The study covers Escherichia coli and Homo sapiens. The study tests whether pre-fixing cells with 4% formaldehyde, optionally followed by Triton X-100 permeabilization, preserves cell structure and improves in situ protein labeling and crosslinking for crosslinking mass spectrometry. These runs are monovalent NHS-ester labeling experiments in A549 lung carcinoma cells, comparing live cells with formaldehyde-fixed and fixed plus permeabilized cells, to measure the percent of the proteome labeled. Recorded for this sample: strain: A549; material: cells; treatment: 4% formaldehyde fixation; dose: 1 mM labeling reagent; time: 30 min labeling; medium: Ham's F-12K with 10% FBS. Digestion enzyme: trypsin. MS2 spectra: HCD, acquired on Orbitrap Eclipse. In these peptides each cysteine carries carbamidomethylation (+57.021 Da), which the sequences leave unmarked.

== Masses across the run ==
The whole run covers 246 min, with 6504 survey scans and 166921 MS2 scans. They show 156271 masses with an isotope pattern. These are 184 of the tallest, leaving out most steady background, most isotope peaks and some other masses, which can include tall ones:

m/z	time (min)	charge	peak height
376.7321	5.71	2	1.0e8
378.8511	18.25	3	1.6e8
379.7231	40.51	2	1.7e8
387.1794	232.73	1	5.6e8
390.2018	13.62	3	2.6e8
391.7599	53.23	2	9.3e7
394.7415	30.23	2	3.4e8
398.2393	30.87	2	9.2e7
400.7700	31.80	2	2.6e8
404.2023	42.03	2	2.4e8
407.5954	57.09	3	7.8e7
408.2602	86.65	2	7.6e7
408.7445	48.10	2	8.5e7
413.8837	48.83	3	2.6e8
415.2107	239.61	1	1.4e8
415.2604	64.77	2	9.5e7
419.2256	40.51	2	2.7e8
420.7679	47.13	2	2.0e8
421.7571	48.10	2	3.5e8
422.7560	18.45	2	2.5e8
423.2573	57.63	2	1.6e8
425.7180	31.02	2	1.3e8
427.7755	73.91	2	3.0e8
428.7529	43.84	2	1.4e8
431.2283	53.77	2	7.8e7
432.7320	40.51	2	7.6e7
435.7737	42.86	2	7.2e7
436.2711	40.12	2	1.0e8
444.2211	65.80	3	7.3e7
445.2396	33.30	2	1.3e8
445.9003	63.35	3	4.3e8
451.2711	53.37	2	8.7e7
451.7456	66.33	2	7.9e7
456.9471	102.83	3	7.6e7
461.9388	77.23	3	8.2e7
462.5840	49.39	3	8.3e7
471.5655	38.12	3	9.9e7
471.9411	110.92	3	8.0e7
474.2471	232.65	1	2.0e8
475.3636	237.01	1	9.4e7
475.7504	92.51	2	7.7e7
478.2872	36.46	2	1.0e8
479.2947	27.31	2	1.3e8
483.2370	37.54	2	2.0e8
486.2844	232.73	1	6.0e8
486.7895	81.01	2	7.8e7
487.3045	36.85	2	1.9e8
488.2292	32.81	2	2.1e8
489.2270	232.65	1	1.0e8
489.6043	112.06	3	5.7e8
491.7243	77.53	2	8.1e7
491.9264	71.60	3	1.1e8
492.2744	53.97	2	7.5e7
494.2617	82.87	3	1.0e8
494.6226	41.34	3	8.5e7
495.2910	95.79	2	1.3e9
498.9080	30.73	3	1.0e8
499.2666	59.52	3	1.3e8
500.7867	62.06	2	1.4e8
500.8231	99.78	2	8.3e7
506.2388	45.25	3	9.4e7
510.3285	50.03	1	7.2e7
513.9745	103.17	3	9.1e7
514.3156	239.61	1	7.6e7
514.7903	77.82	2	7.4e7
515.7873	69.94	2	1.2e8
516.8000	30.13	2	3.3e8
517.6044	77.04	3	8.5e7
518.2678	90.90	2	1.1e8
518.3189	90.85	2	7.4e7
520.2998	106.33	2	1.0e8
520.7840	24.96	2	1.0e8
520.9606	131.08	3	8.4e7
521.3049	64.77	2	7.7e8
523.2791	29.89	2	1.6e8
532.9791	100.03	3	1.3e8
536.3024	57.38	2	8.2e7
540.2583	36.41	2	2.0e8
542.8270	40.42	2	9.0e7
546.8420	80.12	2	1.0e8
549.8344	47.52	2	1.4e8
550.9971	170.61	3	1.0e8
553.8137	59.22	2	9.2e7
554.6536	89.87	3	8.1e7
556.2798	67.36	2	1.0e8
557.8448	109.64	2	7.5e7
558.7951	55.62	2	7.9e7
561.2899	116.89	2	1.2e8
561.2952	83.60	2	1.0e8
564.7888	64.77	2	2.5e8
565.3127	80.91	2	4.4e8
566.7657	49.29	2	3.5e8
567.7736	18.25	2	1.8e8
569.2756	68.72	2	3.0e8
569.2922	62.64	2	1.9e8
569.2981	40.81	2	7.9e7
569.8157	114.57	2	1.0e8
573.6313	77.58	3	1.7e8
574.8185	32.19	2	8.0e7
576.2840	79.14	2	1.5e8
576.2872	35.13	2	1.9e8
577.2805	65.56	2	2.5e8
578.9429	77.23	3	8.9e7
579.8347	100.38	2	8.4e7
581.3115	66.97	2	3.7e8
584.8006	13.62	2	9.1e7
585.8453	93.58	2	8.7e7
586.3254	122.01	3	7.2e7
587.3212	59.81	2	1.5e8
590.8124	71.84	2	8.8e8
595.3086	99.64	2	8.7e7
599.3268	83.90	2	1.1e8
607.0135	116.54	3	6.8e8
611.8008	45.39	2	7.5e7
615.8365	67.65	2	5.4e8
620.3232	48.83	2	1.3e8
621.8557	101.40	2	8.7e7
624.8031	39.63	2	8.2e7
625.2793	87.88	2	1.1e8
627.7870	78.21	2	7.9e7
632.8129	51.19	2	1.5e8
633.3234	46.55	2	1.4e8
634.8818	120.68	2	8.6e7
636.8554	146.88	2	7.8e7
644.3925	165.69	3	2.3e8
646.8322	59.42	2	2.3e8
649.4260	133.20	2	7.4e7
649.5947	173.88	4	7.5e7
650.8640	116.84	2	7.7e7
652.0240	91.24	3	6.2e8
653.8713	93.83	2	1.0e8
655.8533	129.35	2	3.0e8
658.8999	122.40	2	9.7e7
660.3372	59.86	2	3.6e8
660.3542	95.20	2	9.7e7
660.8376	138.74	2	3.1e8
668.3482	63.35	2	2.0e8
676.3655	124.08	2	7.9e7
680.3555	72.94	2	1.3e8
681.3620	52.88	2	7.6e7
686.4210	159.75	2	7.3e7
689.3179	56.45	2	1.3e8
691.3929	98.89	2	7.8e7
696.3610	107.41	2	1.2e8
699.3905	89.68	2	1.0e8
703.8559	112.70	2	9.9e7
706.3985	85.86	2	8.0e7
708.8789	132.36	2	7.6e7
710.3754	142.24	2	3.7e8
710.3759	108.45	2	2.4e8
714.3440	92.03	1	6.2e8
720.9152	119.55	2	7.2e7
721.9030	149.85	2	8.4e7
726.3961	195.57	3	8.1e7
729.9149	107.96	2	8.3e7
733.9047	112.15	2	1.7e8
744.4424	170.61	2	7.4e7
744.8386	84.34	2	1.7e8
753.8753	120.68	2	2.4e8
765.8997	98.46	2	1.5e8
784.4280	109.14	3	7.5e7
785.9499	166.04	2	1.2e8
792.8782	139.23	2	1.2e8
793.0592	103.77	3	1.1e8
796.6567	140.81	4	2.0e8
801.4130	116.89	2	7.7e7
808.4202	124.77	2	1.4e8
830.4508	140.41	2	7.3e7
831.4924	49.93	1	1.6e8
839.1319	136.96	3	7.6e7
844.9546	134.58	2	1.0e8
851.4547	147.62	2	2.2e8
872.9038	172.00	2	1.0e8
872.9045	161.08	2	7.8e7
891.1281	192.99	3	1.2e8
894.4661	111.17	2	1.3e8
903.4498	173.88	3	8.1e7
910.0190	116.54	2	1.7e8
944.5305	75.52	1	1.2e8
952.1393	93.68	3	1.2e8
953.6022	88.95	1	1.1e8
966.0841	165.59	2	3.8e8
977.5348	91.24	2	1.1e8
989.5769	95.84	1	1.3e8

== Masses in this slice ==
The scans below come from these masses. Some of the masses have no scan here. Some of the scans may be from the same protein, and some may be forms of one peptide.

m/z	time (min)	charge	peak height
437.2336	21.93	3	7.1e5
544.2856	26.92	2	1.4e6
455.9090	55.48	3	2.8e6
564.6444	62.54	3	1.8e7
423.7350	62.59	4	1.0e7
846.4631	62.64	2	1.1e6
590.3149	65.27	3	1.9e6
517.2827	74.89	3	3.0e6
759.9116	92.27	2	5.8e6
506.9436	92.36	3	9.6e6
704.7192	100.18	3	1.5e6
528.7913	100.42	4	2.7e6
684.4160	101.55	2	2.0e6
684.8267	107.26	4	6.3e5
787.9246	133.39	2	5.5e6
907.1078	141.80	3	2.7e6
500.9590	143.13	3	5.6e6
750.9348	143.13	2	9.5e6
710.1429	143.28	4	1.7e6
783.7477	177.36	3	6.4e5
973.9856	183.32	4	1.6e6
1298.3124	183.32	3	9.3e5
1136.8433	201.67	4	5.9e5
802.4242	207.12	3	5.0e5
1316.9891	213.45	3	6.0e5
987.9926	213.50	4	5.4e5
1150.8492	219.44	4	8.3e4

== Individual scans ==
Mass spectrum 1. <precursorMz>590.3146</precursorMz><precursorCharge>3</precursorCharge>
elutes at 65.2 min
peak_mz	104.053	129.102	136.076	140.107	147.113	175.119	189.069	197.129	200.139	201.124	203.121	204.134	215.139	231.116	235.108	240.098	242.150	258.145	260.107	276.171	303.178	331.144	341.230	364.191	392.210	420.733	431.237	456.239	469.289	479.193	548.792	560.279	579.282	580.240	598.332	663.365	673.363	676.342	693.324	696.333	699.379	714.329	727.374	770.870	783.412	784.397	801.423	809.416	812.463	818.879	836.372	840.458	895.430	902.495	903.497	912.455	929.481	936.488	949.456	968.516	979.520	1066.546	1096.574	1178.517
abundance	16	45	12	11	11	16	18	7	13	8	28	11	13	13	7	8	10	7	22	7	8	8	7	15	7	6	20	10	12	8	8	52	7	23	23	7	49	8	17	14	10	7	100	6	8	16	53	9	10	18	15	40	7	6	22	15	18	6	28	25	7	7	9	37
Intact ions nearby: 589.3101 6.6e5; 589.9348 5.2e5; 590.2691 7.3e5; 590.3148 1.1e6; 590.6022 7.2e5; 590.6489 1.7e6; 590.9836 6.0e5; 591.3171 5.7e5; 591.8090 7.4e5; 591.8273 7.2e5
Assigned peaks:
175.119: y1+
242.150: int. LQ
303.178: y2+
341.230: b2+
364.191: b5++
392.210: y6-H2O++
420.733: b6++
431.237: y3+
456.239: y7-H2O++
469.289: b3+
548.792: b8++
560.279: y4+
598.332: b4+
673.363: y5+
699.379: a5+
727.374: b5+
783.412: y6-H2O+
784.397: y6-NH3+
801.423: y6+
812.463: a6+
840.458: b6+
912.455: y7-NH3+
929.481: y7+
968.516: b7+
1096.574: b8+
Match: RK(+56.03)QEELQQLEQQR
How sure: highly likely, 90%
Not ruled out: nothing close
Source protein: Plectin (PLEC, Q15149)

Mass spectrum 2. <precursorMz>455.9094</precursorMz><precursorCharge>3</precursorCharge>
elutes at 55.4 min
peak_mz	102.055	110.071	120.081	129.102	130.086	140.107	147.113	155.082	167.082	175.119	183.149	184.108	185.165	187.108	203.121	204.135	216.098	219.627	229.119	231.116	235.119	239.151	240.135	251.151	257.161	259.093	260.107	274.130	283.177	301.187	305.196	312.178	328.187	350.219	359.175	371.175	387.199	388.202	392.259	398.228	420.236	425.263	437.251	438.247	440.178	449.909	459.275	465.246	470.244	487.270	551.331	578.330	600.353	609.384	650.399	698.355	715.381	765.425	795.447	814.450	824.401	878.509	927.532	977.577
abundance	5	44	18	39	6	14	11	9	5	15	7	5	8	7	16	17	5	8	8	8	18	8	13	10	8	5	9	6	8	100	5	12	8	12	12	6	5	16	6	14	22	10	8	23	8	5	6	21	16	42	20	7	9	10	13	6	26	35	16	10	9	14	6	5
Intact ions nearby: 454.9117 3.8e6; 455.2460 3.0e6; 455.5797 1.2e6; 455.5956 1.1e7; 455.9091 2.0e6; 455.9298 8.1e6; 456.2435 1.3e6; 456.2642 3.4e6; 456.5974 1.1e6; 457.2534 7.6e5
Assigned peaks:
102.055: imm. E
110.071: imm. H
175.119: y1+
305.196: y4++
312.178: y2+
398.228: y6++
425.263: y3+
440.178: b4-H2O+
449.909: precursor-H2O+++
609.384: y4+
795.447: y6+
Match: QAEEIGEK(+56.03)LHR
How sure: more likely than not, 70%
Not ruled out: nothing close
Source protein: Plectin (PLEC, Q15149), if the peptide is right

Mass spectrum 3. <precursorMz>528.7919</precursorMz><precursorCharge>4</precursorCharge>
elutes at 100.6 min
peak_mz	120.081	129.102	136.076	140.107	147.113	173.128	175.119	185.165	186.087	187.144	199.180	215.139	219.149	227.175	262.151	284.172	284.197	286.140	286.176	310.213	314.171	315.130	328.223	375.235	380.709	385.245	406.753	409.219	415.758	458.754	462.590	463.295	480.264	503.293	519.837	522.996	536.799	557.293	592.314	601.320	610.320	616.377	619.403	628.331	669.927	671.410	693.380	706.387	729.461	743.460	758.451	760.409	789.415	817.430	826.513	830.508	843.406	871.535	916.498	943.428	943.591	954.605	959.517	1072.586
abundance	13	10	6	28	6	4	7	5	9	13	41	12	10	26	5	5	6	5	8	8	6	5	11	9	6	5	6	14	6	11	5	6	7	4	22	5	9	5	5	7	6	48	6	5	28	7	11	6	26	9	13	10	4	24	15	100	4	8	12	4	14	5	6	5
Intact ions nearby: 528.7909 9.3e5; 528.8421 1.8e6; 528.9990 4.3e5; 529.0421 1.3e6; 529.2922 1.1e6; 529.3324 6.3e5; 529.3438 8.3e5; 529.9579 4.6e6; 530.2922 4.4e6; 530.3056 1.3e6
Assigned peaks:
129.102: y1-H2O+
147.113: y1+
187.144: a2+
215.139: b2+
284.172: y2+
286.140: int. EGV
315.130: int. NEA
380.709: y6++
409.219: y7++
458.754: y8++
462.590: y12+++
536.799: y10++
557.293: b5+
592.314: y11-H2O++
601.320: y11++
628.331: b6+
693.380: y12++
760.409: y6+
817.430: y7+
916.498: y8+
1072.586: y10+
Match: LTVNEAVK(+56.03)EGVVGPELHHK
How sure: highly likely, 90%
Not ruled out: nothing close
Source protein: Plectin (PLEC, Q15149)

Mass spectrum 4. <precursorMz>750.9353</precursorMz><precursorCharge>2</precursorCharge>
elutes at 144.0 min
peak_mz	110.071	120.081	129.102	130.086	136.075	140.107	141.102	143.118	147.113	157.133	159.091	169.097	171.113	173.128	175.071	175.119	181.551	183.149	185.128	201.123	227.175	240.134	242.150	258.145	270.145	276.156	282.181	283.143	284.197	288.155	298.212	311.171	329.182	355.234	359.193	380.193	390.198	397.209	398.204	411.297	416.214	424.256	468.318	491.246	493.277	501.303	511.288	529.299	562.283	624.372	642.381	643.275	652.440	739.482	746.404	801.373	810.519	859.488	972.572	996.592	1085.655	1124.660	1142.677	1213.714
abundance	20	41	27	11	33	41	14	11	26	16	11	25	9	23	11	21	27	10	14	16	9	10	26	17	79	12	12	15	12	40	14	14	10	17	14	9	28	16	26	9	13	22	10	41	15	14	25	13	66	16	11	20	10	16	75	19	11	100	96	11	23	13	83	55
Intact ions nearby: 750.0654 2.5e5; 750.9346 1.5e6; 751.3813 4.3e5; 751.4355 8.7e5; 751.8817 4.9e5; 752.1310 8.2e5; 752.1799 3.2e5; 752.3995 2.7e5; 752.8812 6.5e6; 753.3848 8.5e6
Assigned peaks:
129.102: y1-H2O+
130.086: y1-NH3+
143.118: int. GL-CO
147.113: y1+
157.133: int. IA-CO
171.113: int. GL
173.128: int. SI-CO
175.071: b2+
185.128: int. IA
201.123: int. SI
227.175: int. LL
242.150: int. IAG
258.145: y2-H2O+
270.145: b3-H2O+
276.156: y2+
284.197: int. GLL
288.155: b3+
298.212: int. LK(+56.03)
329.182: int. SIAG
355.234: int. IAGL
359.193: b4+
390.198: y3+
398.204: b5-H2O+
411.297: int. LLK(+56.03)
416.214: b5+
491.246: y4+
501.303: a6+
511.288: b6-H2O+
529.299: b6+
562.283: y5+
624.372: b7-H2O+
642.381: b7+
746.404: y6+
859.488: y7+
972.572: y8+
1085.655: y9+
1124.660: y10-H2O+
1142.677: y10+
1213.714: y11+
Match: SSIAGLLLK(+56.03)ATNEK
How sure: highly likely, 90%
Not ruled out: nothing close
Source protein: Plectin (PLEC, Q15149)

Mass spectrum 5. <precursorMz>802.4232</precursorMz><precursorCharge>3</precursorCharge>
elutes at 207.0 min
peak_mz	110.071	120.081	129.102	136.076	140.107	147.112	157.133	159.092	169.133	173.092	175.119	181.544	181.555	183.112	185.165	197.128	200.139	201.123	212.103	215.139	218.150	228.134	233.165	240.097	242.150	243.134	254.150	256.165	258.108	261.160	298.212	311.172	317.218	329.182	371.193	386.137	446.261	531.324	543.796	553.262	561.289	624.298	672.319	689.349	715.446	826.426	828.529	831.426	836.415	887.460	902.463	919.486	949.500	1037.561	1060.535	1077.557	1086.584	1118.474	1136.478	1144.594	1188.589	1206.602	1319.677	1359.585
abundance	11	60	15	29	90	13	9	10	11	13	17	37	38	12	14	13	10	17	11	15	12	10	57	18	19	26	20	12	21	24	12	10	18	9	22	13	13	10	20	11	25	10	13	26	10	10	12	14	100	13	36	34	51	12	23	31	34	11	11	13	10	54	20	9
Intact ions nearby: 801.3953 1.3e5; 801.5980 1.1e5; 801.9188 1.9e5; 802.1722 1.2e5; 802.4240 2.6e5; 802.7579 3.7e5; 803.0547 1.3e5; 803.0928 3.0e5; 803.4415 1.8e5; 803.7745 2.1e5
Assigned peaks:
120.081: imm. F
129.102: y1-H2O+
147.112: y1+
200.139: y2-H2O+
201.123: y2-NH3+
215.139: int. IE-CO
218.150: y2+
233.165: a2+
240.097: int. EQ-H2O
242.150: int. QL
243.134: int. IE
256.165: int. K(+56.03)A
258.108: int. EQ
261.160: b2+
298.212: int. K(+56.03)L
317.218: y3+
371.193: int. IEQ
446.261: y4+
543.796: b8++
561.289: y5+
672.319: y6-NH3+
689.349: y6+
831.426: b6+
836.415: y7+
902.463: b7+
949.500: y8+
1060.535: y9-NH3+
1077.557: y9+
1086.584: b8+
1188.589: y10-H2O+
1206.602: y10+
1319.677: y11+
Match: FIEQEK(+56.03)AK(+56.03)LEQLFQDEVAK
How sure: highly likely, 90%
Not ruled out: nothing close
Source protein: Plectin (PLEC, Q15149)

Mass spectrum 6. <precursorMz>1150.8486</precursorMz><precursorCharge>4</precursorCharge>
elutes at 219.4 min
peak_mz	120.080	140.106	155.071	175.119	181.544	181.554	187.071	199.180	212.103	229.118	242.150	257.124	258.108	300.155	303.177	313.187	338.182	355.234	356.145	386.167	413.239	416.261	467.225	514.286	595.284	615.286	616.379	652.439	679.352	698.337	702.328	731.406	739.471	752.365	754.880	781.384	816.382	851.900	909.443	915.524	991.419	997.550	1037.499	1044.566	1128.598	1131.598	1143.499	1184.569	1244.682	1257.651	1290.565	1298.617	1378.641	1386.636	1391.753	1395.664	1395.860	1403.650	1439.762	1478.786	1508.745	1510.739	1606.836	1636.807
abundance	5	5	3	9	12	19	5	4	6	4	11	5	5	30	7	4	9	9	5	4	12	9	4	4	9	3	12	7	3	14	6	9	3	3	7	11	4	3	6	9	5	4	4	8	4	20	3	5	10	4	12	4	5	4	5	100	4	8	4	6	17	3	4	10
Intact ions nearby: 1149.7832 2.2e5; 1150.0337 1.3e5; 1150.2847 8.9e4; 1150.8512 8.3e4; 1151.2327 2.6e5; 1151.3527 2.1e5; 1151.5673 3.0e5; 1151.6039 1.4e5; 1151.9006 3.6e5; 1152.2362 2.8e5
Assigned peaks:
120.080: imm. F
175.119: y1+
199.180: a2+
303.177: y2+
313.187: int. QAL
355.234: b3+
386.167: int. QQE
416.261: y3+
514.286: int. LK(+56.03)SE
616.379: y5+
652.439: b5+
679.352: b11++
731.406: y6+
739.471: b6+
915.524: y7+
997.550: b8+
1044.566: y8+
1128.598: b9+
1131.598: y9+
1244.682: y10+
1391.753: y11+
1478.786: y12+
1606.836: y13+
Match: LLQLK(+56.03)SEEMQTVQQEQLLQETQALQQSFLSEK(+56.03)DSLLQR
How sure: about even, 40%
Not ruled out: nothing close
Source protein: Plectin (PLEC, Q15149), if the peptide is right

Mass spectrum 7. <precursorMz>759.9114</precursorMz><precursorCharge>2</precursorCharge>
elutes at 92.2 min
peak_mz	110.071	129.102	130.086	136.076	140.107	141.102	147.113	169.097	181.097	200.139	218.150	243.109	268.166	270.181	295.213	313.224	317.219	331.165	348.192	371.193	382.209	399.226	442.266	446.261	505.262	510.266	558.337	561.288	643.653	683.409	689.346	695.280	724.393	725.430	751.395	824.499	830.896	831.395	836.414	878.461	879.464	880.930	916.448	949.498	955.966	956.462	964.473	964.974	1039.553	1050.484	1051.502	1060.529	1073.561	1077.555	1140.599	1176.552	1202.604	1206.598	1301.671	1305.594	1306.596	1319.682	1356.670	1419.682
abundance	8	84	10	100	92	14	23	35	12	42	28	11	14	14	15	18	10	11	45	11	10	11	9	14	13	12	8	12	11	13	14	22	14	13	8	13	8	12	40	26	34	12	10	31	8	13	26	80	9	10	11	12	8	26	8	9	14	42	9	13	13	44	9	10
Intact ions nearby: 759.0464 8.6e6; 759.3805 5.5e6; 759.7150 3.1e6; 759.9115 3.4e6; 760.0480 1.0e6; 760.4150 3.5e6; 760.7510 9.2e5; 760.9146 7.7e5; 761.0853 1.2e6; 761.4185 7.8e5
Against scan 5, this peptide measures about 886.44 Da lighter. The peaks in common include scan 5's y4+, y5+, y6+, y7+, y8+, y9+, y10+ and y11+. Shifted by that mass: scan 5's b8+ to 200.139 (b2+ here).
Assigned peaks:
129.102: y1-H2O+
130.086: y1-NH3+
147.113: y1+
200.139: b2+
218.150: y2+
295.213: b3-H2O+
313.224: b3+
317.219: y3+
371.193: int. LEQ
442.266: b4+
446.261: y4+
561.288: y5+
683.409: b6+
689.346: y6+
724.393: y12++
751.395: precursor-NH3++
836.414: y7+
949.498: y8+
1060.529: y9-NH3+
1073.561: b9+
1077.555: y9+
1202.604: b10+
1206.598: y10+
1301.671: b11+
1319.682: y11+
Match: AKLEQLFQDEVAK
How sure: almost certain, 99%
Not ruled out: nothing close
Source protein: Plectin (PLEC, Q15149)

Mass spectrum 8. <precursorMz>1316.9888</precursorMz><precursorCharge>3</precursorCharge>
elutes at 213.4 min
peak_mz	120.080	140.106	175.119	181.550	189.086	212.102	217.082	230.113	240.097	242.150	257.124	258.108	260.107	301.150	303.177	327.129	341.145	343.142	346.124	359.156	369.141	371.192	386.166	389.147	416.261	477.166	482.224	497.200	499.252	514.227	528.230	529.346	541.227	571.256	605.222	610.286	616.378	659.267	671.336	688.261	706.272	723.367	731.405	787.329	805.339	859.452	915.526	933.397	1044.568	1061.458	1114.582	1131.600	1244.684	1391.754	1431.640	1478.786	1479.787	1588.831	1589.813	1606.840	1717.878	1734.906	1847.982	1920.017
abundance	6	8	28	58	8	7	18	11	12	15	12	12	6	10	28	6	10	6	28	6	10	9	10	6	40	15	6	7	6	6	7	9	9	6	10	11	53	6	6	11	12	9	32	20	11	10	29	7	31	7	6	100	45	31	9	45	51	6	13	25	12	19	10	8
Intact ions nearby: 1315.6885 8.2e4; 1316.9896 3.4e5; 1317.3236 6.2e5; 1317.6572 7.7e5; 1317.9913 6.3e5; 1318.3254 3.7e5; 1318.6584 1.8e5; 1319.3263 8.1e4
Assigned peaks:
120.080: imm. F
175.119: y1+
189.086: a2+
212.102: int. QT-H2O
217.082: b2+
230.113: int. QT
240.097: int. QE-H2O
242.150: int. QL
257.124: int. QQ
258.108: int. QE
260.107: int. MQ
301.150: int. TQA
303.177: y2+
341.145: int. QET-H2O
346.124: b3+
359.156: int. QET
371.192: int. EQL
386.166: int. QQE
389.147: int. EMQ
416.261: y3+
477.166: b4+
499.252: int. QEQL
514.227: int. QQEQ
529.346: y4+
605.222: b5+
616.378: y5+
688.261: b6-H2O+
706.272: b6+
731.405: y6+
787.329: b7-H2O+
805.339: b7+
915.526: y7+
933.397: b8+
1044.568: y8+
1061.458: b9+
1114.582: y9-NH3+
1131.600: y9+
1244.684: y10+
1391.754: y11+
1431.640: b12+
1478.786: y12+
1479.787: y12+ M+1
1588.831: y13-H2O+
1589.813: y13-NH3+
1606.840: y13+
1717.878: y14-NH3+
1734.906: y14+
1847.982: y15+
Match: SEEMQTVQQEQLLQETQALQQSFLSEK(+56.03)DSLLQR
How sure: highly likely, 90%
Not ruled out: nothing close
Source protein: Plectin (PLEC, Q15149)

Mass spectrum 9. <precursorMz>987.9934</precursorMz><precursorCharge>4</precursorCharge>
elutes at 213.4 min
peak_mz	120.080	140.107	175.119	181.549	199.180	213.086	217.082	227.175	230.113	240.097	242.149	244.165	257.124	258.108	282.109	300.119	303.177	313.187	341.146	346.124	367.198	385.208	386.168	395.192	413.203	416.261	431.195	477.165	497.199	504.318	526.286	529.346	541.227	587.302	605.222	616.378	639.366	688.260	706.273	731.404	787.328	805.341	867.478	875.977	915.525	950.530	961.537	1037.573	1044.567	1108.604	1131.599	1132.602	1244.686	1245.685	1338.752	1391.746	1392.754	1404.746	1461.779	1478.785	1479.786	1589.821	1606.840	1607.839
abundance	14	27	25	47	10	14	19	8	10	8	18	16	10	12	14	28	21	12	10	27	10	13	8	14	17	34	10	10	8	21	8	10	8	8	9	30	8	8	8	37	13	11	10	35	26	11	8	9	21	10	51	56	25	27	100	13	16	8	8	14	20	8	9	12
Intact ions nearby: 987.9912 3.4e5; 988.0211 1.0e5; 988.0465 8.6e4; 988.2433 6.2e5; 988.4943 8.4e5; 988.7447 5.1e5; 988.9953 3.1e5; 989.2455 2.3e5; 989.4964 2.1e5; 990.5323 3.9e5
The same neutral mass as scan 8, in a different charge state and at about the same time. The peaks in common include scan 8's y6+, y7+, y8+, y9+, y10+, y11+, y12+ and y13+.
Assigned peaks:
120.080: imm. F
175.119: y1+
217.082: b2+
303.177: y2+
313.187: int. QAL
346.124: b3+
386.168: int. QQE
416.261: y3+
477.165: b4+
529.346: y4+
605.222: b5+
616.378: y5+
688.260: b6-H2O+
706.273: b6+
731.404: y6+
787.328: b7-H2O+
805.341: b7+
915.525: y7+
1044.567: y8+
1131.599: y9+
1132.602: y9+ M+1
1244.686: y10+
1245.685: y10+ M+1
1391.746: y11+
1392.754: y11+ M+1
1478.785: y12+
1479.786: y12+ M+1
1589.821: y13-NH3+
1606.840: y13+
1607.839: y13+ M+1
Match: SEEMQTVQQEQLLQETQALQQSFLSEK(+56.03)DSLLQR
How sure: highly likely, 90%
Not ruled out: nothing close
Source protein: Plectin (PLEC, Q15149)

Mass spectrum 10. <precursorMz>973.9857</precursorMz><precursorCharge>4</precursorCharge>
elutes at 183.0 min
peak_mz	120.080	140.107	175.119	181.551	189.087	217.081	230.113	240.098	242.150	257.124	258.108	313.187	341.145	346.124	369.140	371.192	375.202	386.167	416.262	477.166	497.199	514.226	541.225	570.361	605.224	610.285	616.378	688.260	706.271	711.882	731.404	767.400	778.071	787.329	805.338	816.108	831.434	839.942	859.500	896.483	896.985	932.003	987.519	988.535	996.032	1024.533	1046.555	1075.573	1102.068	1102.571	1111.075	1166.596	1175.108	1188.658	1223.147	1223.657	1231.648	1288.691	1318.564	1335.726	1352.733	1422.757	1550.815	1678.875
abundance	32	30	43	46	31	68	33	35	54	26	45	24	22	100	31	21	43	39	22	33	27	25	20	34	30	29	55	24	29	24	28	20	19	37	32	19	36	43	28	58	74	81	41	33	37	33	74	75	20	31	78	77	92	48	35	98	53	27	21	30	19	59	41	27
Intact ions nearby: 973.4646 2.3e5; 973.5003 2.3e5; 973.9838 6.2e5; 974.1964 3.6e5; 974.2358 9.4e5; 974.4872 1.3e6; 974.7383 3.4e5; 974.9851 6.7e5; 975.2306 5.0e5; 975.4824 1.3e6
Compared with scan 9, the neutral mass is about 56.03 Da lighter. Shared peaks include that scan's b4+, b5+, b6+, b7+, y1+, y3+, y5+ and y6+. Shifted by that mass: scan 9's y7+ to 859.500, y8+ to 988.535, y9+ to 1075.573, y10+ to 1188.658, y11+ to 1335.726.
Assigned peaks:
120.080: imm. F
175.119: y1+
189.087: a2+
217.081: b2+
230.113: int. QT
240.098: int. QE-H2O
242.150: int. QL
257.124: int. QQ
258.108: int. QE
313.187: int. QAL
346.124: b3+
371.192: int. EQL
386.167: int. QQE
416.262: y3+
477.166: b4+
514.226: int. QQEQ
605.224: b5+
616.378: y5+
688.260: b6-H2O+
706.271: b6+
711.882: y12++
731.404: y6+
767.400: y13-NH3++
787.329: b7-H2O+
805.338: b7+
831.434: y14-NH3++
839.942: y14++
859.500: y7+
896.483: y15++
896.985: y15++ M+1
932.003: y16++
987.519: y25+++
988.535: y8+
996.032: y17++
1046.555: y18++
1075.573: y9+
1102.068: y19-H2O++
1102.571: y19-NH3++
1111.075: y19++
1166.596: y20-NH3++
1175.108: y20++
1188.658: y10+
1231.648: y21++
1318.564: b11+
1335.726: y11+
1422.757: y12+
1550.815: y13+
1678.875: y14+
Match: SEEMQTVQQEQLLQETQALQQSFLSEKDSLLQR
How sure: almost certain, 99%
Not ruled out: nothing close
Source protein: Plectin (PLEC, Q15149)

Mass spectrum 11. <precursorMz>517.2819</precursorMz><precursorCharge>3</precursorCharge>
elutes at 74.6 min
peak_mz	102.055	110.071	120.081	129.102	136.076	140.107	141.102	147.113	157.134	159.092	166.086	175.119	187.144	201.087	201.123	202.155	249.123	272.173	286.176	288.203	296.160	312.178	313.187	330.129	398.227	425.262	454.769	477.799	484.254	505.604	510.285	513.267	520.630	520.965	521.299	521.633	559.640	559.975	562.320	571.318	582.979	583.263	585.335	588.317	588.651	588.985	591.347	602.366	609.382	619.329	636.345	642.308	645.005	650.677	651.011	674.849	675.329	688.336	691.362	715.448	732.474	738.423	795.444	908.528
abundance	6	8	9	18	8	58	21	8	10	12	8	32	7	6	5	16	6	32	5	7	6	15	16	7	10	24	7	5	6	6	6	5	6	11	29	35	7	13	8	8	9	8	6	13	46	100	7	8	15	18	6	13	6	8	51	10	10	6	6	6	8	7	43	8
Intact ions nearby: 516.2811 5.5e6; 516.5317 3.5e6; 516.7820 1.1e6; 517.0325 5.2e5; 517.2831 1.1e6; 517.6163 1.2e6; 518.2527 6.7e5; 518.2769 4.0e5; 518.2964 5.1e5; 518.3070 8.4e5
Assigned peaks:
102.055: imm. E
110.071: imm. H
157.134: a1+
175.119: y1+
296.160: b2-NH3+
312.178: y2+
313.187: b2+
330.129: int. AEE
398.227: y6++
425.262: y3+
454.769: y7++
510.285: y8-H2O++
513.267: b4+
609.382: y4+
619.329: y10++
642.308: b5+
674.849: y11-NH3++
738.423: y5+
795.444: y6+
908.528: y7+
Match: K(+56.03)QAEEIGEK(+56.03)LHR
How sure: more likely than not, 75%
Not ruled out: nothing close
Source protein: Plectin (PLEC, Q15149), if the peptide is right

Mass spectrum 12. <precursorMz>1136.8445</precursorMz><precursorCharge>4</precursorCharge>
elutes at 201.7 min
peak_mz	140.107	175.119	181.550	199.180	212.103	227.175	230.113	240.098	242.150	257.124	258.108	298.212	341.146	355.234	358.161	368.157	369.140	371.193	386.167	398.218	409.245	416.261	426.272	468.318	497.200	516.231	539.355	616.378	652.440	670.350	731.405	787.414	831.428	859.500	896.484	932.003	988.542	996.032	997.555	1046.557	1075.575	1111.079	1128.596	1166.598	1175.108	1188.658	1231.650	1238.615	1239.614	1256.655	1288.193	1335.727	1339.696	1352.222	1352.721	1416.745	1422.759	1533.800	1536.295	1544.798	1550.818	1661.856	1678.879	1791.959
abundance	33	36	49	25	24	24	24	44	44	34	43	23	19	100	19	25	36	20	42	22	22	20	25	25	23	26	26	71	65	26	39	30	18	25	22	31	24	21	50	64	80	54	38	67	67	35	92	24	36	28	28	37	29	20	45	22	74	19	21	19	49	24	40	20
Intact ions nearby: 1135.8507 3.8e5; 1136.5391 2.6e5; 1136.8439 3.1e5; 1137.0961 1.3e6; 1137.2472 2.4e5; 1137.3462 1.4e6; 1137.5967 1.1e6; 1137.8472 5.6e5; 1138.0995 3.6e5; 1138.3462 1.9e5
Relative to scan 8, the neutral mass is about 595.40 Da heavier. Recurring here: that scan's y1+, y3+, y5+ and y6+.
Assigned peaks:
175.119: y1+
199.180: a2+
212.103: int. QT-H2O
227.175: b2+
230.113: int. QT
240.098: int. QE-H2O
242.150: int. LQ
257.124: int. QQ
258.108: int. QE
298.212: int. LK(+56.03)
355.234: b3+
368.157: int. QQE-H2O
371.193: int. EQL
386.167: int. QQE
416.261: y3+
426.272: int. QLK(+56.03)
468.318: b4+
539.355: int. LQLK(+56.03)
616.378: y5+
652.440: b5+
670.350: b11-H2O++
731.405: y6+
831.428: y14-NH3++
859.500: y7+
896.484: y15++
932.003: y16++
988.542: y8+
996.032: y17++
997.555: b8+
1046.557: y18++
1075.575: y9+
1111.079: y19++
1128.596: b9+
1166.598: y20-NH3++
1175.108: y20++
1188.658: y10+
1231.650: y21++
1256.655: b10+
1288.193: y22++
1335.727: y11+
1339.696: b11-H2O+
1352.222: y23++
1352.721: y23++ M+1
1416.745: y24++
1422.759: y12+
1533.800: y13-NH3+
1536.295: y26-NH3++
1544.798: y26++
1550.818: y13+
1661.856: y14-NH3+
1678.879: y14+
1791.959: y15+
Match: LLQLK(+56.03)SEEMQTVQQEQLLQETQALQQSFLSEKDSLLQR
How sure: highly likely, 90%
Not ruled out: nothing close
Source protein: Plectin (PLEC, Q15149)

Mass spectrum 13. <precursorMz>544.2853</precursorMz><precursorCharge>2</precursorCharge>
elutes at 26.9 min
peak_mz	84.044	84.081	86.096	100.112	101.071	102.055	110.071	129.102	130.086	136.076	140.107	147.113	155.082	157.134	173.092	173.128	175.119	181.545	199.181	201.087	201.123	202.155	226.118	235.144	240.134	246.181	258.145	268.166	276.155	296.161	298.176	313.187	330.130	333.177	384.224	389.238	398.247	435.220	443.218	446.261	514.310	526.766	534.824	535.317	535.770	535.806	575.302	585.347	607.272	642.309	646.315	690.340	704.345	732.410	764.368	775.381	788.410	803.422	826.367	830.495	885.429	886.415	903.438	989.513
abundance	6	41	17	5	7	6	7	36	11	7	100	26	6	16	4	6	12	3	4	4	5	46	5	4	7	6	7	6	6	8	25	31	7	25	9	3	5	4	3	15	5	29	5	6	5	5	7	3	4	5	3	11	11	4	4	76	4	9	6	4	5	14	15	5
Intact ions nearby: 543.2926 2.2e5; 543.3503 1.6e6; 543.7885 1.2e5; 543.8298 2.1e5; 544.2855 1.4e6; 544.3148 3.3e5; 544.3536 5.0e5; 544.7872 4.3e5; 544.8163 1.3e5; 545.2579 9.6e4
Assigned peaks:
84.044: imm. E-H2O
84.081: imm. K-NH3
86.096: imm. L/I
101.071: imm. Q
102.055: imm. E
129.102: y1-H2O+
130.086: y1-NH3+
147.113: y1+
157.134: a1+
258.145: y2-H2O+
276.155: y2+
296.161: b2-NH3+
313.187: b2+
330.130: int. AEE
333.177: y3+
384.224: b3+
443.218: y8-H2O++
446.261: y4+
535.770: precursor-NH3++
575.302: y5+
642.309: b5+
704.345: y6+
775.381: y7+
885.429: y8-H2O+
886.415: y8-NH3+
903.438: y8+
Match: K(+56.03)QAEEIGEK
How sure: highly likely, 90%
Not ruled out: nothing close
Source protein: Plectin (PLEC, Q15149)

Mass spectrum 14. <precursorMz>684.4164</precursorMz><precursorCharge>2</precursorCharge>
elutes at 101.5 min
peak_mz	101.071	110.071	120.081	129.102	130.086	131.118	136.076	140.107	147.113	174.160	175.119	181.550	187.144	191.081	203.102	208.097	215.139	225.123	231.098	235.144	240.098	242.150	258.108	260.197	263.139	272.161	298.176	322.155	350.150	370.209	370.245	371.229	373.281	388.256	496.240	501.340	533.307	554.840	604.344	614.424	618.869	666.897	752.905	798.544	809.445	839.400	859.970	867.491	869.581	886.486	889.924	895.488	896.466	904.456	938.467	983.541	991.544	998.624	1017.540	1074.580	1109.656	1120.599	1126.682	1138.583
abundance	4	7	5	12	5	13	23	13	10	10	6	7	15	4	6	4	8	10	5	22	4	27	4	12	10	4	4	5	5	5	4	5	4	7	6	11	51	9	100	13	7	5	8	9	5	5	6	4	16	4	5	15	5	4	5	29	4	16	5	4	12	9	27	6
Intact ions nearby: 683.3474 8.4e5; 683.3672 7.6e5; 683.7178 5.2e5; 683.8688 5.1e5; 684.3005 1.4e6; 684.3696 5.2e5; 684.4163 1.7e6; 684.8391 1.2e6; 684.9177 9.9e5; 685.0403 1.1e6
Assigned peaks:
101.071: imm. Q
129.102: y1-H2O+
130.086: y1-NH3+
147.113: y1+
225.123: b2-NH3+
242.150: b2+
260.197: y2+
370.209: b3+
370.245: y3-H2O+
371.229: y3-NH3+
388.256: y3+
501.340: y4+
554.840: y9-H2O++
614.424: y5+
618.869: y10-H2O++
798.544: y6+
867.491: b7+
869.581: y7+
998.624: y8+
1109.656: y9-NH3+
1126.682: y9+
Match: LQQEAK(+56.03)LLQLK
How sure: highly likely, 90%
Not ruled out: nothing close
Source protein: Plectin (PLEC, Q15149)

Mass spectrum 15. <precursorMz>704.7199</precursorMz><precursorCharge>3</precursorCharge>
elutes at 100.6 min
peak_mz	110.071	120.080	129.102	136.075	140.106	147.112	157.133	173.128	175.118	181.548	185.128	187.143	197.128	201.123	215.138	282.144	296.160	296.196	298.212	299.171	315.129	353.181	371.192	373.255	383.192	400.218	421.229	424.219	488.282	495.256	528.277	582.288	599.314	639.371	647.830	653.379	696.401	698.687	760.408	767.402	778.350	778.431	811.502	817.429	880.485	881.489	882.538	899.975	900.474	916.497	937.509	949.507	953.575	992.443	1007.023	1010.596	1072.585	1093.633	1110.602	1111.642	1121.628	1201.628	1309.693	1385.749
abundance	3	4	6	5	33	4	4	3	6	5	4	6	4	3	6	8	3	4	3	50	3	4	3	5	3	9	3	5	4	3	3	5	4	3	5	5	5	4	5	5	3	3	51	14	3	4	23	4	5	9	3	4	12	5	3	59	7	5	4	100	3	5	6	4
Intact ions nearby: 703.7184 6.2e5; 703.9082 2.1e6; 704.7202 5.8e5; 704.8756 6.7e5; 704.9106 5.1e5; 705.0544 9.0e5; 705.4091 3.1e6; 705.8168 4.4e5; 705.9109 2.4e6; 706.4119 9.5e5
The same neutral mass as scan 3, at another charge and at about the same time. Shared peaks include that scan's b2+, y1+, y6+, y7+, y8+ and y10+.
Assigned peaks:
110.071: imm. H
129.102: y1-H2O+
147.112: y1+
187.143: a2+
197.128: b2-H2O+
215.138: b2+
296.196: b3-H2O+
421.229: y3+
760.408: y6+
778.431: y14++
817.429: y7+
899.975: y16++
900.474: y16++ M+1
916.497: y8+
949.507: y17++
1072.585: y10+
1201.628: y11+
1385.749: y12+
Match: LTVNEAVK(+56.03)EGVVGPELHHK
How sure: highly likely, 90%
Not ruled out: nothing close
Source protein: Plectin (PLEC, Q15149)

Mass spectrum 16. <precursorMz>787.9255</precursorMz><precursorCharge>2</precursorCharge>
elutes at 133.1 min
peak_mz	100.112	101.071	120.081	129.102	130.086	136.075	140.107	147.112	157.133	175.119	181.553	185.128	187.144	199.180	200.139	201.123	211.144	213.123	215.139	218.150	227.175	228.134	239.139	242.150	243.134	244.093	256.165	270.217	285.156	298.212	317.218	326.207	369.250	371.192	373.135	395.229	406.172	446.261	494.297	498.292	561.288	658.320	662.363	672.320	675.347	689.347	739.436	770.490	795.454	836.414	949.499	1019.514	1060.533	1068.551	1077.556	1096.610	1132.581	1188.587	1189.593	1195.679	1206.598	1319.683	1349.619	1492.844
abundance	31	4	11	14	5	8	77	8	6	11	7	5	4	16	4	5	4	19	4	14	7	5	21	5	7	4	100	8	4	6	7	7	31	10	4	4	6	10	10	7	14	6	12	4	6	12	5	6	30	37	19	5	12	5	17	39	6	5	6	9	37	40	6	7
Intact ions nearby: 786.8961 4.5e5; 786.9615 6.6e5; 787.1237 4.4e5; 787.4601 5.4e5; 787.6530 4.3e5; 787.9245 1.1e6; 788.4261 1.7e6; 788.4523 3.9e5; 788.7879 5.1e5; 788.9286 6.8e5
Compared with scan 7, this peptide measures about 56.03 Da heavier. The peaks in common include scan 7's y4+, y5+, y6+, y7+, y8+, y9+, y10+ and y11+. Shifted by that mass: scan 7's b2+ to 256.165, b3+ to 369.250, b4+ to 498.292, b6+ to 739.436.
Assigned peaks:
101.071: imm. Q
120.081: imm. F
129.102: y1-H2O+
130.086: y1-NH3+
147.112: y1+
200.139: y2-H2O+
201.123: y2-NH3+
215.139: int. LE-CO
218.150: y2+
239.139: b2-NH3+
242.150: int. QL
243.134: int. LE
244.093: int. QD
256.165: b2+
270.217: int. K(+56.03)L-CO
298.212: int. K(+56.03)L
317.218: y3+
369.250: b3+
371.192: int. LEQ
373.135: int. QDE
446.261: y4+
498.292: b4+
561.288: y5+
672.320: y6-NH3+
689.347: y6+
739.436: b6+
836.414: y7+
949.499: y8+
1060.533: y9-NH3+
1077.556: y9+
1188.587: y10-H2O+
1189.593: y10-H2O+ M+1
1206.598: y10+
1319.683: y11+
Match: AK(+56.03)LEQLFQDEVAK
How sure: highly likely, 90%
Not ruled out: nothing close
Source protein: Plectin (PLEC, Q15149)

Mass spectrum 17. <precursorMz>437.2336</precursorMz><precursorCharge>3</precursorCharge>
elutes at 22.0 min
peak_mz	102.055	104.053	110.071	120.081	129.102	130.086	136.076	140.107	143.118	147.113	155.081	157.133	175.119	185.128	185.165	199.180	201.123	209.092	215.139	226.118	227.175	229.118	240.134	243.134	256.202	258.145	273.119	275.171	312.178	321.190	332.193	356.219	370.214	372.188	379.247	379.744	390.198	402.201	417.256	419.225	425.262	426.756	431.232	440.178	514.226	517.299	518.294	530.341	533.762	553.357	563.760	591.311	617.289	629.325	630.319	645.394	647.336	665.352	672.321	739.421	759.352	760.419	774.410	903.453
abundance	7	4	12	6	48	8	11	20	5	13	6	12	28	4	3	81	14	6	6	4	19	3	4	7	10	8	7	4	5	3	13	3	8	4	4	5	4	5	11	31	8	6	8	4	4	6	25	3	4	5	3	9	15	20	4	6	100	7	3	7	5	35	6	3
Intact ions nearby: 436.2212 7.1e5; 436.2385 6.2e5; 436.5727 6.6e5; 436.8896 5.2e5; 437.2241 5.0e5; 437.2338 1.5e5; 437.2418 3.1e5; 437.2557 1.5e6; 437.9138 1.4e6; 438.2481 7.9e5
Assigned peaks:
102.055: imm. E
110.071: imm. H
175.119: y1+
312.178: y2+
370.214: y6++
425.262: y3+
426.756: y7++
431.232: precursor-H2O+++
440.178: b4-H2O+
553.357: y4+
739.421: y6+
Match: QAEEIGEKLHR
How sure: highly likely, 90%
Not ruled out: nothing close
Source protein: Plectin (PLEC, Q15149)
Probable co-eluting peptide: IIEVSGQK, charge 2, m/z 437.26; its peaks: y1+ 147.113, b2+ 227.175, y2+ 275.171, y3+ 332.193, b3+ 356.219, y4+ 419.225, y5+ 518.294, y6+ 647.336, y7+ 760.419

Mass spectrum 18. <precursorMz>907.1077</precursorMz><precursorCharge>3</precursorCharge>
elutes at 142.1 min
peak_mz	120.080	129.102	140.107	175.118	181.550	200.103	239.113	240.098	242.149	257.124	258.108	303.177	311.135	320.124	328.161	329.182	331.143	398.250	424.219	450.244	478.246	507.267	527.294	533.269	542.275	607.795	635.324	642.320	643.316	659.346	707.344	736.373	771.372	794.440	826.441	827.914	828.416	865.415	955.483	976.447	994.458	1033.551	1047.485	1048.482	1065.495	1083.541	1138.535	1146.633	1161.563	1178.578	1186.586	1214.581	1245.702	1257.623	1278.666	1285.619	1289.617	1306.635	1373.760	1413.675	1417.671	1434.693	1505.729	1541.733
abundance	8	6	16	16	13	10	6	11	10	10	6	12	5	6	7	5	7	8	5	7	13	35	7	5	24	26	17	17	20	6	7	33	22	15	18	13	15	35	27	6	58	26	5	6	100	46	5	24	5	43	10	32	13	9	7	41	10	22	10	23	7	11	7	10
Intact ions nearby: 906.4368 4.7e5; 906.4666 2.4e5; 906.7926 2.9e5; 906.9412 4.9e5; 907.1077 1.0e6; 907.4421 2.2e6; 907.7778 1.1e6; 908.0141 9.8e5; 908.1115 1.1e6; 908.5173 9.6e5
Assigned peaks:
120.080: imm. F
175.118: y1+
200.103: int. AQ
240.098: int. QE-H2O
242.149: int. LQ
257.124: int. QQ
258.108: int. QE
303.177: y2+
328.161: int. AQQ
331.143: int. QMA
398.250: b3+
450.244: y3+
478.246: b7++
507.267: y4+
527.294: b4+
533.269: b8-H2O++
542.275: b8++
607.795: b9++
635.324: y5+
642.320: b5+
643.316: b10++
707.344: b11++
736.373: y6+
771.372: b12++
826.441: b6+
827.914: b13++
828.416: b13++ M+1
865.415: y7+
955.483: b7+
976.447: y8-H2O+
994.458: y8+
1047.485: y9-H2O+
1048.482: y9-H2O+ M+1
1065.495: y9+
1083.541: b8+
1178.578: y10+
1186.586: a9+
1214.581: b9+
1257.623: a10+
1285.619: b10+
1289.617: y11-NH3+
1306.635: y11+
1413.675: b11+
1417.671: y12-NH3+
1434.693: y12+
1505.729: y13+
1541.733: b12+
Match: RLQEDK(+56.03)EQMAQQLAEETQGFQR
How sure: highly likely, 90%
Not ruled out: nothing close
Source protein: Plectin (PLEC, Q15149)

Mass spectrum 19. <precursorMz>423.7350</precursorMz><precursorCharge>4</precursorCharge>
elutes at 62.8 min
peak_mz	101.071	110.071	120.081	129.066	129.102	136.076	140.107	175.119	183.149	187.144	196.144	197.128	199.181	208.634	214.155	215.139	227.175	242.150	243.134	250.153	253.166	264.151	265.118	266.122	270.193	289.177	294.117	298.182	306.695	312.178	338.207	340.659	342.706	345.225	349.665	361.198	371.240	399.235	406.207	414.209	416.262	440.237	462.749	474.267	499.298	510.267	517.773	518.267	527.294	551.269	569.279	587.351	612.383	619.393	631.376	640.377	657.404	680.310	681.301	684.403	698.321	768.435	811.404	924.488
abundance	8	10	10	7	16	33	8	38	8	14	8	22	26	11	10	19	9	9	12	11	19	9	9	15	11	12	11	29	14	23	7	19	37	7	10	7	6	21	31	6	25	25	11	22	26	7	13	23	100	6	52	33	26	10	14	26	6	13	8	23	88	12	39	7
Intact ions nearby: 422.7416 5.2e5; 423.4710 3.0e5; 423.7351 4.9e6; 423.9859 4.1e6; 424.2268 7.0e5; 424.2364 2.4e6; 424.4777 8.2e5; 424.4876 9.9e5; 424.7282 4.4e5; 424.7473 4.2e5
Assigned peaks:
101.071: imm. Q
110.071: imm. H
175.119: y1+
199.181: int. LL-CO
214.155: int. QL-CO
215.139: int. LE-CO
227.175: int. LL
242.150: int. QL
243.134: int. LE
253.166: b2-NH3+
264.151: b4++
270.193: b2+
312.178: y2+
340.659: y5-H2O++
349.665: y5++
371.240: a3+
399.235: b3+
406.207: y6++
414.209: int. REQ
440.237: y3+
462.749: y7++
499.298: a4+
510.267: b4-NH3+
517.773: y8-H2O++
518.267: y8-NH3++
527.294: b4+
551.269: y4-H2O+
569.279: y4+
612.383: a5+
640.377: b5+
680.310: y5-H2O+
681.301: y5-NH3+
698.321: y5+
768.435: b6+
811.404: y6+
924.488: y7+
Match: LREQLQLLEEQHR
How sure: almost certain, 99%
Not ruled out: nothing close
Source protein: Plectin (PLEC, Q15149)

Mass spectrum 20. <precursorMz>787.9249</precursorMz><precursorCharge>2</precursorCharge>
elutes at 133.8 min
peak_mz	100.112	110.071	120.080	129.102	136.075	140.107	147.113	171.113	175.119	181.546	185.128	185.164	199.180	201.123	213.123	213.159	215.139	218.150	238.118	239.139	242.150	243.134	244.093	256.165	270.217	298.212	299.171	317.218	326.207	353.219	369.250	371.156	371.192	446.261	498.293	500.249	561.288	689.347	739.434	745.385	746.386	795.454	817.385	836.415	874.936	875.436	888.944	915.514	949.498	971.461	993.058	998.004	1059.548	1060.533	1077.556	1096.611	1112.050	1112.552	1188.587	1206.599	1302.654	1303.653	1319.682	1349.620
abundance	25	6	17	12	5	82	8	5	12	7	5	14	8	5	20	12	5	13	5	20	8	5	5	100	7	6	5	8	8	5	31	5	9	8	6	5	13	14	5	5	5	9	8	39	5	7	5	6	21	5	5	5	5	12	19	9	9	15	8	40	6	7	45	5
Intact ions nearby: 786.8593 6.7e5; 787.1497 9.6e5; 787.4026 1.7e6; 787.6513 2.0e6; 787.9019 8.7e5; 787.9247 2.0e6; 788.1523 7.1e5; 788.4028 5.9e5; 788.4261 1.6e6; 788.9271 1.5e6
The same precursor as scan 16. The peaks in common include scan 16's y4+, y5+, y6+, y7+, y8+, y9+, y10+ and y11+.
Assigned peaks:
120.080: imm. F
129.102: y1-H2O+
147.113: y1+
171.113: int. VA
201.123: y2-NH3+
215.139: int. LE-CO
218.150: y2+
239.139: b2-NH3+
242.150: int. QL
243.134: int. LE
244.093: int. QD
256.165: b2+
270.217: int. K(+56.03)L-CO
298.212: int. K(+56.03)L
317.218: y3+
369.250: b3+
371.192: int. LEQ
446.261: y4+
498.293: b4+
561.288: y5+
689.347: y6+
739.434: b6+
836.415: y7+
949.498: y8+
1059.548: y9-H2O+
1060.533: y9-NH3+
1077.556: y9+
1112.552: b9-NH3+
1188.587: y10-H2O+
1206.599: y10+
1302.654: y11-NH3+
1303.653: y11-NH3+ M+1
1319.682: y11+
Match: AK(+56.03)LEQLFQDEVAK
How sure: highly likely, 90%
Not ruled out: nothing close
Source protein: Plectin (PLEC, Q15149)

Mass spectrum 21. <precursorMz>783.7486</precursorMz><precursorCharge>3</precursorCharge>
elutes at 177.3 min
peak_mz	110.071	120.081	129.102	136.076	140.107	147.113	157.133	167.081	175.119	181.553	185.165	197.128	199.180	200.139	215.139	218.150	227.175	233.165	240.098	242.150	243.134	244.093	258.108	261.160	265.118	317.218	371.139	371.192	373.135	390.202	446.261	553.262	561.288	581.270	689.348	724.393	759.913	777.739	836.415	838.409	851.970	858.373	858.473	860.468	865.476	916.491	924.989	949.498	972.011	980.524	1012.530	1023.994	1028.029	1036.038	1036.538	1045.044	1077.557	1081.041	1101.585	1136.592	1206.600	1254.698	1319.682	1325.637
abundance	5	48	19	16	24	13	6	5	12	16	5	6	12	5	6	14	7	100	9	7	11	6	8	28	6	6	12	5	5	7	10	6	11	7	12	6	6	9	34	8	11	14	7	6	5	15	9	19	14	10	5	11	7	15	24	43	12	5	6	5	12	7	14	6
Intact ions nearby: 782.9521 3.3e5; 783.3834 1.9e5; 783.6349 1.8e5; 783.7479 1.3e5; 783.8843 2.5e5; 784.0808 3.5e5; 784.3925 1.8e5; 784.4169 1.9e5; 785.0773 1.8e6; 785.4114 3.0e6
Compared with scan 5, the neutral mass is about 56.02 Da lighter. Recurring here: scan 5's y4+, y5+, y6+, y7+, y8+, y9+, y10+ and y11+.
Assigned peaks:
120.081: imm. F
129.102: y1-H2O+
147.113: y1+
200.139: y2-H2O+
215.139: int. IE-CO
218.150: y2+
233.165: a2+
240.098: int. EQ-H2O
242.150: int. QL
243.134: int. IE
244.093: int. QD
258.108: int. EQ
261.160: b2+
317.218: y3+
371.192: int. IEQ
373.135: int. QDE
390.202: b3+
446.261: y4+
561.288: y5+
689.348: y6+
724.393: y12++
759.913: y13++
777.739: precursor-H2O+++
836.415: y7+
851.970: y14++
916.491: y15++
949.498: y8+
972.011: y16-NH3++
980.524: y16++
1036.038: y17-H2O++
1036.538: y17-NH3++
1045.044: y17++
1077.557: y9+
1101.585: y18++
1206.600: y10+
1319.682: y11+
Match: FIEQEK(+56.03)AKLEQLFQDEVAK
How sure: highly likely, 90%
Not ruled out: nothing close
Source protein: Plectin (PLEC, Q15149)

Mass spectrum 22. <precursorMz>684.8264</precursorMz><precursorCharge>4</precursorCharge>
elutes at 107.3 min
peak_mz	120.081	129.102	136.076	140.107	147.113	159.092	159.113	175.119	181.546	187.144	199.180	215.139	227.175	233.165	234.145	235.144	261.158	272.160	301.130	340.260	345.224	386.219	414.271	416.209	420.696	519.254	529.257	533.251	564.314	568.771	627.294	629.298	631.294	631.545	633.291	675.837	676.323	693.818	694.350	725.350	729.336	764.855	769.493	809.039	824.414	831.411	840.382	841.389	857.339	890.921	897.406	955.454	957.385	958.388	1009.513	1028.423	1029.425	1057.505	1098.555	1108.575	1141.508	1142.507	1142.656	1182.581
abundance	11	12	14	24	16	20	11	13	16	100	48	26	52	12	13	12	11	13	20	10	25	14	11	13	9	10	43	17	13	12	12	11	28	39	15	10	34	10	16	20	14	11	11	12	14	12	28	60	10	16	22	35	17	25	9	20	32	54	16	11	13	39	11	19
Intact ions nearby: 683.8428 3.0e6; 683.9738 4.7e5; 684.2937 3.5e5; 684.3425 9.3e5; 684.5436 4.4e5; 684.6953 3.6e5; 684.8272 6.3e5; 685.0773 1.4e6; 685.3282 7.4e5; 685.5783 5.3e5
Assigned peaks:
120.081: imm. F
175.119: y1+
187.144: a2+
215.139: b2+
345.224: y3+
416.209: y7++
519.254: b10-NH3++
529.257: y9++
629.298: y11++
631.294: y24++++
631.545: y24++++ M+1
675.837: b14++
693.818: y12++
694.350: y6+
729.336: y13++
764.855: y14++
809.039: y23+++
831.411: y7+
841.389: y24+++
1057.505: y9+
Match: TLPN(+0.98)GRDALDGPAAEAEPEHSFDGLR
How sure: more likely than not, 75%
Not ruled out: nothing close
Source protein: Plectin (PLEC, Q15149), if the peptide is right

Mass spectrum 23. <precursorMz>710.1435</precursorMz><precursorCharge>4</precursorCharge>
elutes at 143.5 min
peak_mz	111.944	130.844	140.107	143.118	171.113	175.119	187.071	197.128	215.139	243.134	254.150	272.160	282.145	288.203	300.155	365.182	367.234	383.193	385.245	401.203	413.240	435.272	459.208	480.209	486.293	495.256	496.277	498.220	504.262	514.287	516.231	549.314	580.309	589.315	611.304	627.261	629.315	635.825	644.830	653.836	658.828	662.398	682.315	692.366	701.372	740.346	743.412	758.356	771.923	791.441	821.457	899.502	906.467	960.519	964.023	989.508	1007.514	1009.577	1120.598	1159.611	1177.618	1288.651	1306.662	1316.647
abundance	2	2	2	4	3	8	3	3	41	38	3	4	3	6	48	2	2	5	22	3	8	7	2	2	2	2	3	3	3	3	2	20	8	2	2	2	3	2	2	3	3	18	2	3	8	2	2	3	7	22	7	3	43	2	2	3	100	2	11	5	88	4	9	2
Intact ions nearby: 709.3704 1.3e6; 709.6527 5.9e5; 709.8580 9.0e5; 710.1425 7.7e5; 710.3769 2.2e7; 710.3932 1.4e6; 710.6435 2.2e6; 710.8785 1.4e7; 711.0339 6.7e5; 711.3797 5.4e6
Assigned peaks:
175.119: y1+
197.128: b2-H2O+
215.139: b2+
611.304: b6-NH3+
743.412: y12++
771.923: y13++
821.457: y14++
899.502: y16++
964.023: y17++
1009.577: y8+
Match: LTVNEAVK(+56.03)EGVVGPELHHK(+56.03)LLSAER
How sure: less likely, 35%
Not ruled out: nothing close
Source protein: Plectin (PLEC, Q15149), if the peptide is right

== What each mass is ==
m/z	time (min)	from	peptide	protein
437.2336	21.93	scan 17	QAEEIGEKLHR	PLEC
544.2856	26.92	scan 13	K(+56.03)QAEEIGEK	PLEC
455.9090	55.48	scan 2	QAEEIGEK(+56.03)LHR (uncertain)	PLEC, if the peptide is right
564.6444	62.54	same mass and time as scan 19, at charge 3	LREQLQLLEEQHR	PLEC
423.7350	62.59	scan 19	LREQLQLLEEQHR	PLEC
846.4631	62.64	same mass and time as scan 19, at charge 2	LREQLQLLEEQHR	PLEC
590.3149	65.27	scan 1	RK(+56.03)QEELQQLEQQR	PLEC
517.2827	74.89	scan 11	K(+56.03)QAEEIGEK(+56.03)LHR (uncertain)	PLEC, if the peptide is right
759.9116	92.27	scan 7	AKLEQLFQDEVAK	PLEC
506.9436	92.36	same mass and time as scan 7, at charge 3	AKLEQLFQDEVAK	PLEC
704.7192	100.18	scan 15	LTVNEAVK(+56.03)EGVVGPELHHK	PLEC
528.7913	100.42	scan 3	LTVNEAVK(+56.03)EGVVGPELHHK	PLEC
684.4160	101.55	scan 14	LQQEAK(+56.03)LLQLK	PLEC
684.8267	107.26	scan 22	TLPN(+0.98)GRDALDGPAAEAEPEHSFDGLR (uncertain)	PLEC, if the peptide is right
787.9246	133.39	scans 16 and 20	AK(+56.03)LEQLFQDEVAK	PLEC
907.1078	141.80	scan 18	RLQEDK(+56.03)EQMAQQLAEETQGFQR	PLEC
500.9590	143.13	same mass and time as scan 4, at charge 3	SSIAGLLLK(+56.03)ATNEK	PLEC
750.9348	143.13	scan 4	SSIAGLLLK(+56.03)ATNEK	PLEC
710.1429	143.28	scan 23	LTVNEAVK(+56.03)EGVVGPELHHK(+56.03)LLSAER (only a guess)	PLEC, if the peptide is right
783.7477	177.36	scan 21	FIEQEK(+56.03)AKLEQLFQDEVAK	PLEC
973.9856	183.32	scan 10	SEEMQTVQQEQLLQETQALQQSFLSEKDSLLQR	PLEC
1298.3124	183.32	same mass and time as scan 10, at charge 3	SEEMQTVQQEQLLQETQALQQSFLSEKDSLLQR	PLEC
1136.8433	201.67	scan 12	LLQLK(+56.03)SEEMQTVQQEQLLQETQALQQSFLSEKDSLLQR	PLEC
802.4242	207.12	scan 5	FIEQEK(+56.03)AK(+56.03)LEQLFQDEVAK	PLEC
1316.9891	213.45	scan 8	SEEMQTVQQEQLLQETQALQQSFLSEK(+56.03)DSLLQR	PLEC
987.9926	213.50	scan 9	SEEMQTVQQEQLLQETQALQQSFLSEK(+56.03)DSLLQR	PLEC
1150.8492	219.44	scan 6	LLQLK(+56.03)SEEMQTVQQEQLLQETQALQQSFLSEK(+56.03)DSLLQR (only a guess)	PLEC, if the peptide is right

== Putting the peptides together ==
- Scans 1, 3, 4, 5, 7, 8, 9, 10, 12, 13, 14, 15, 16, 17, 18, 19, 20 and 21: 12 peptides of Plectin (PLEC, Q15149). These scans cover residues 2482-2503, 2545-2556, 2599-2642, 2645-2663, 2705-2717, 2731-2743, 2833-2846 and 2885-2903 of its 4684 residues. Scans 2, 6, 11, 22 and 23 may belong here too.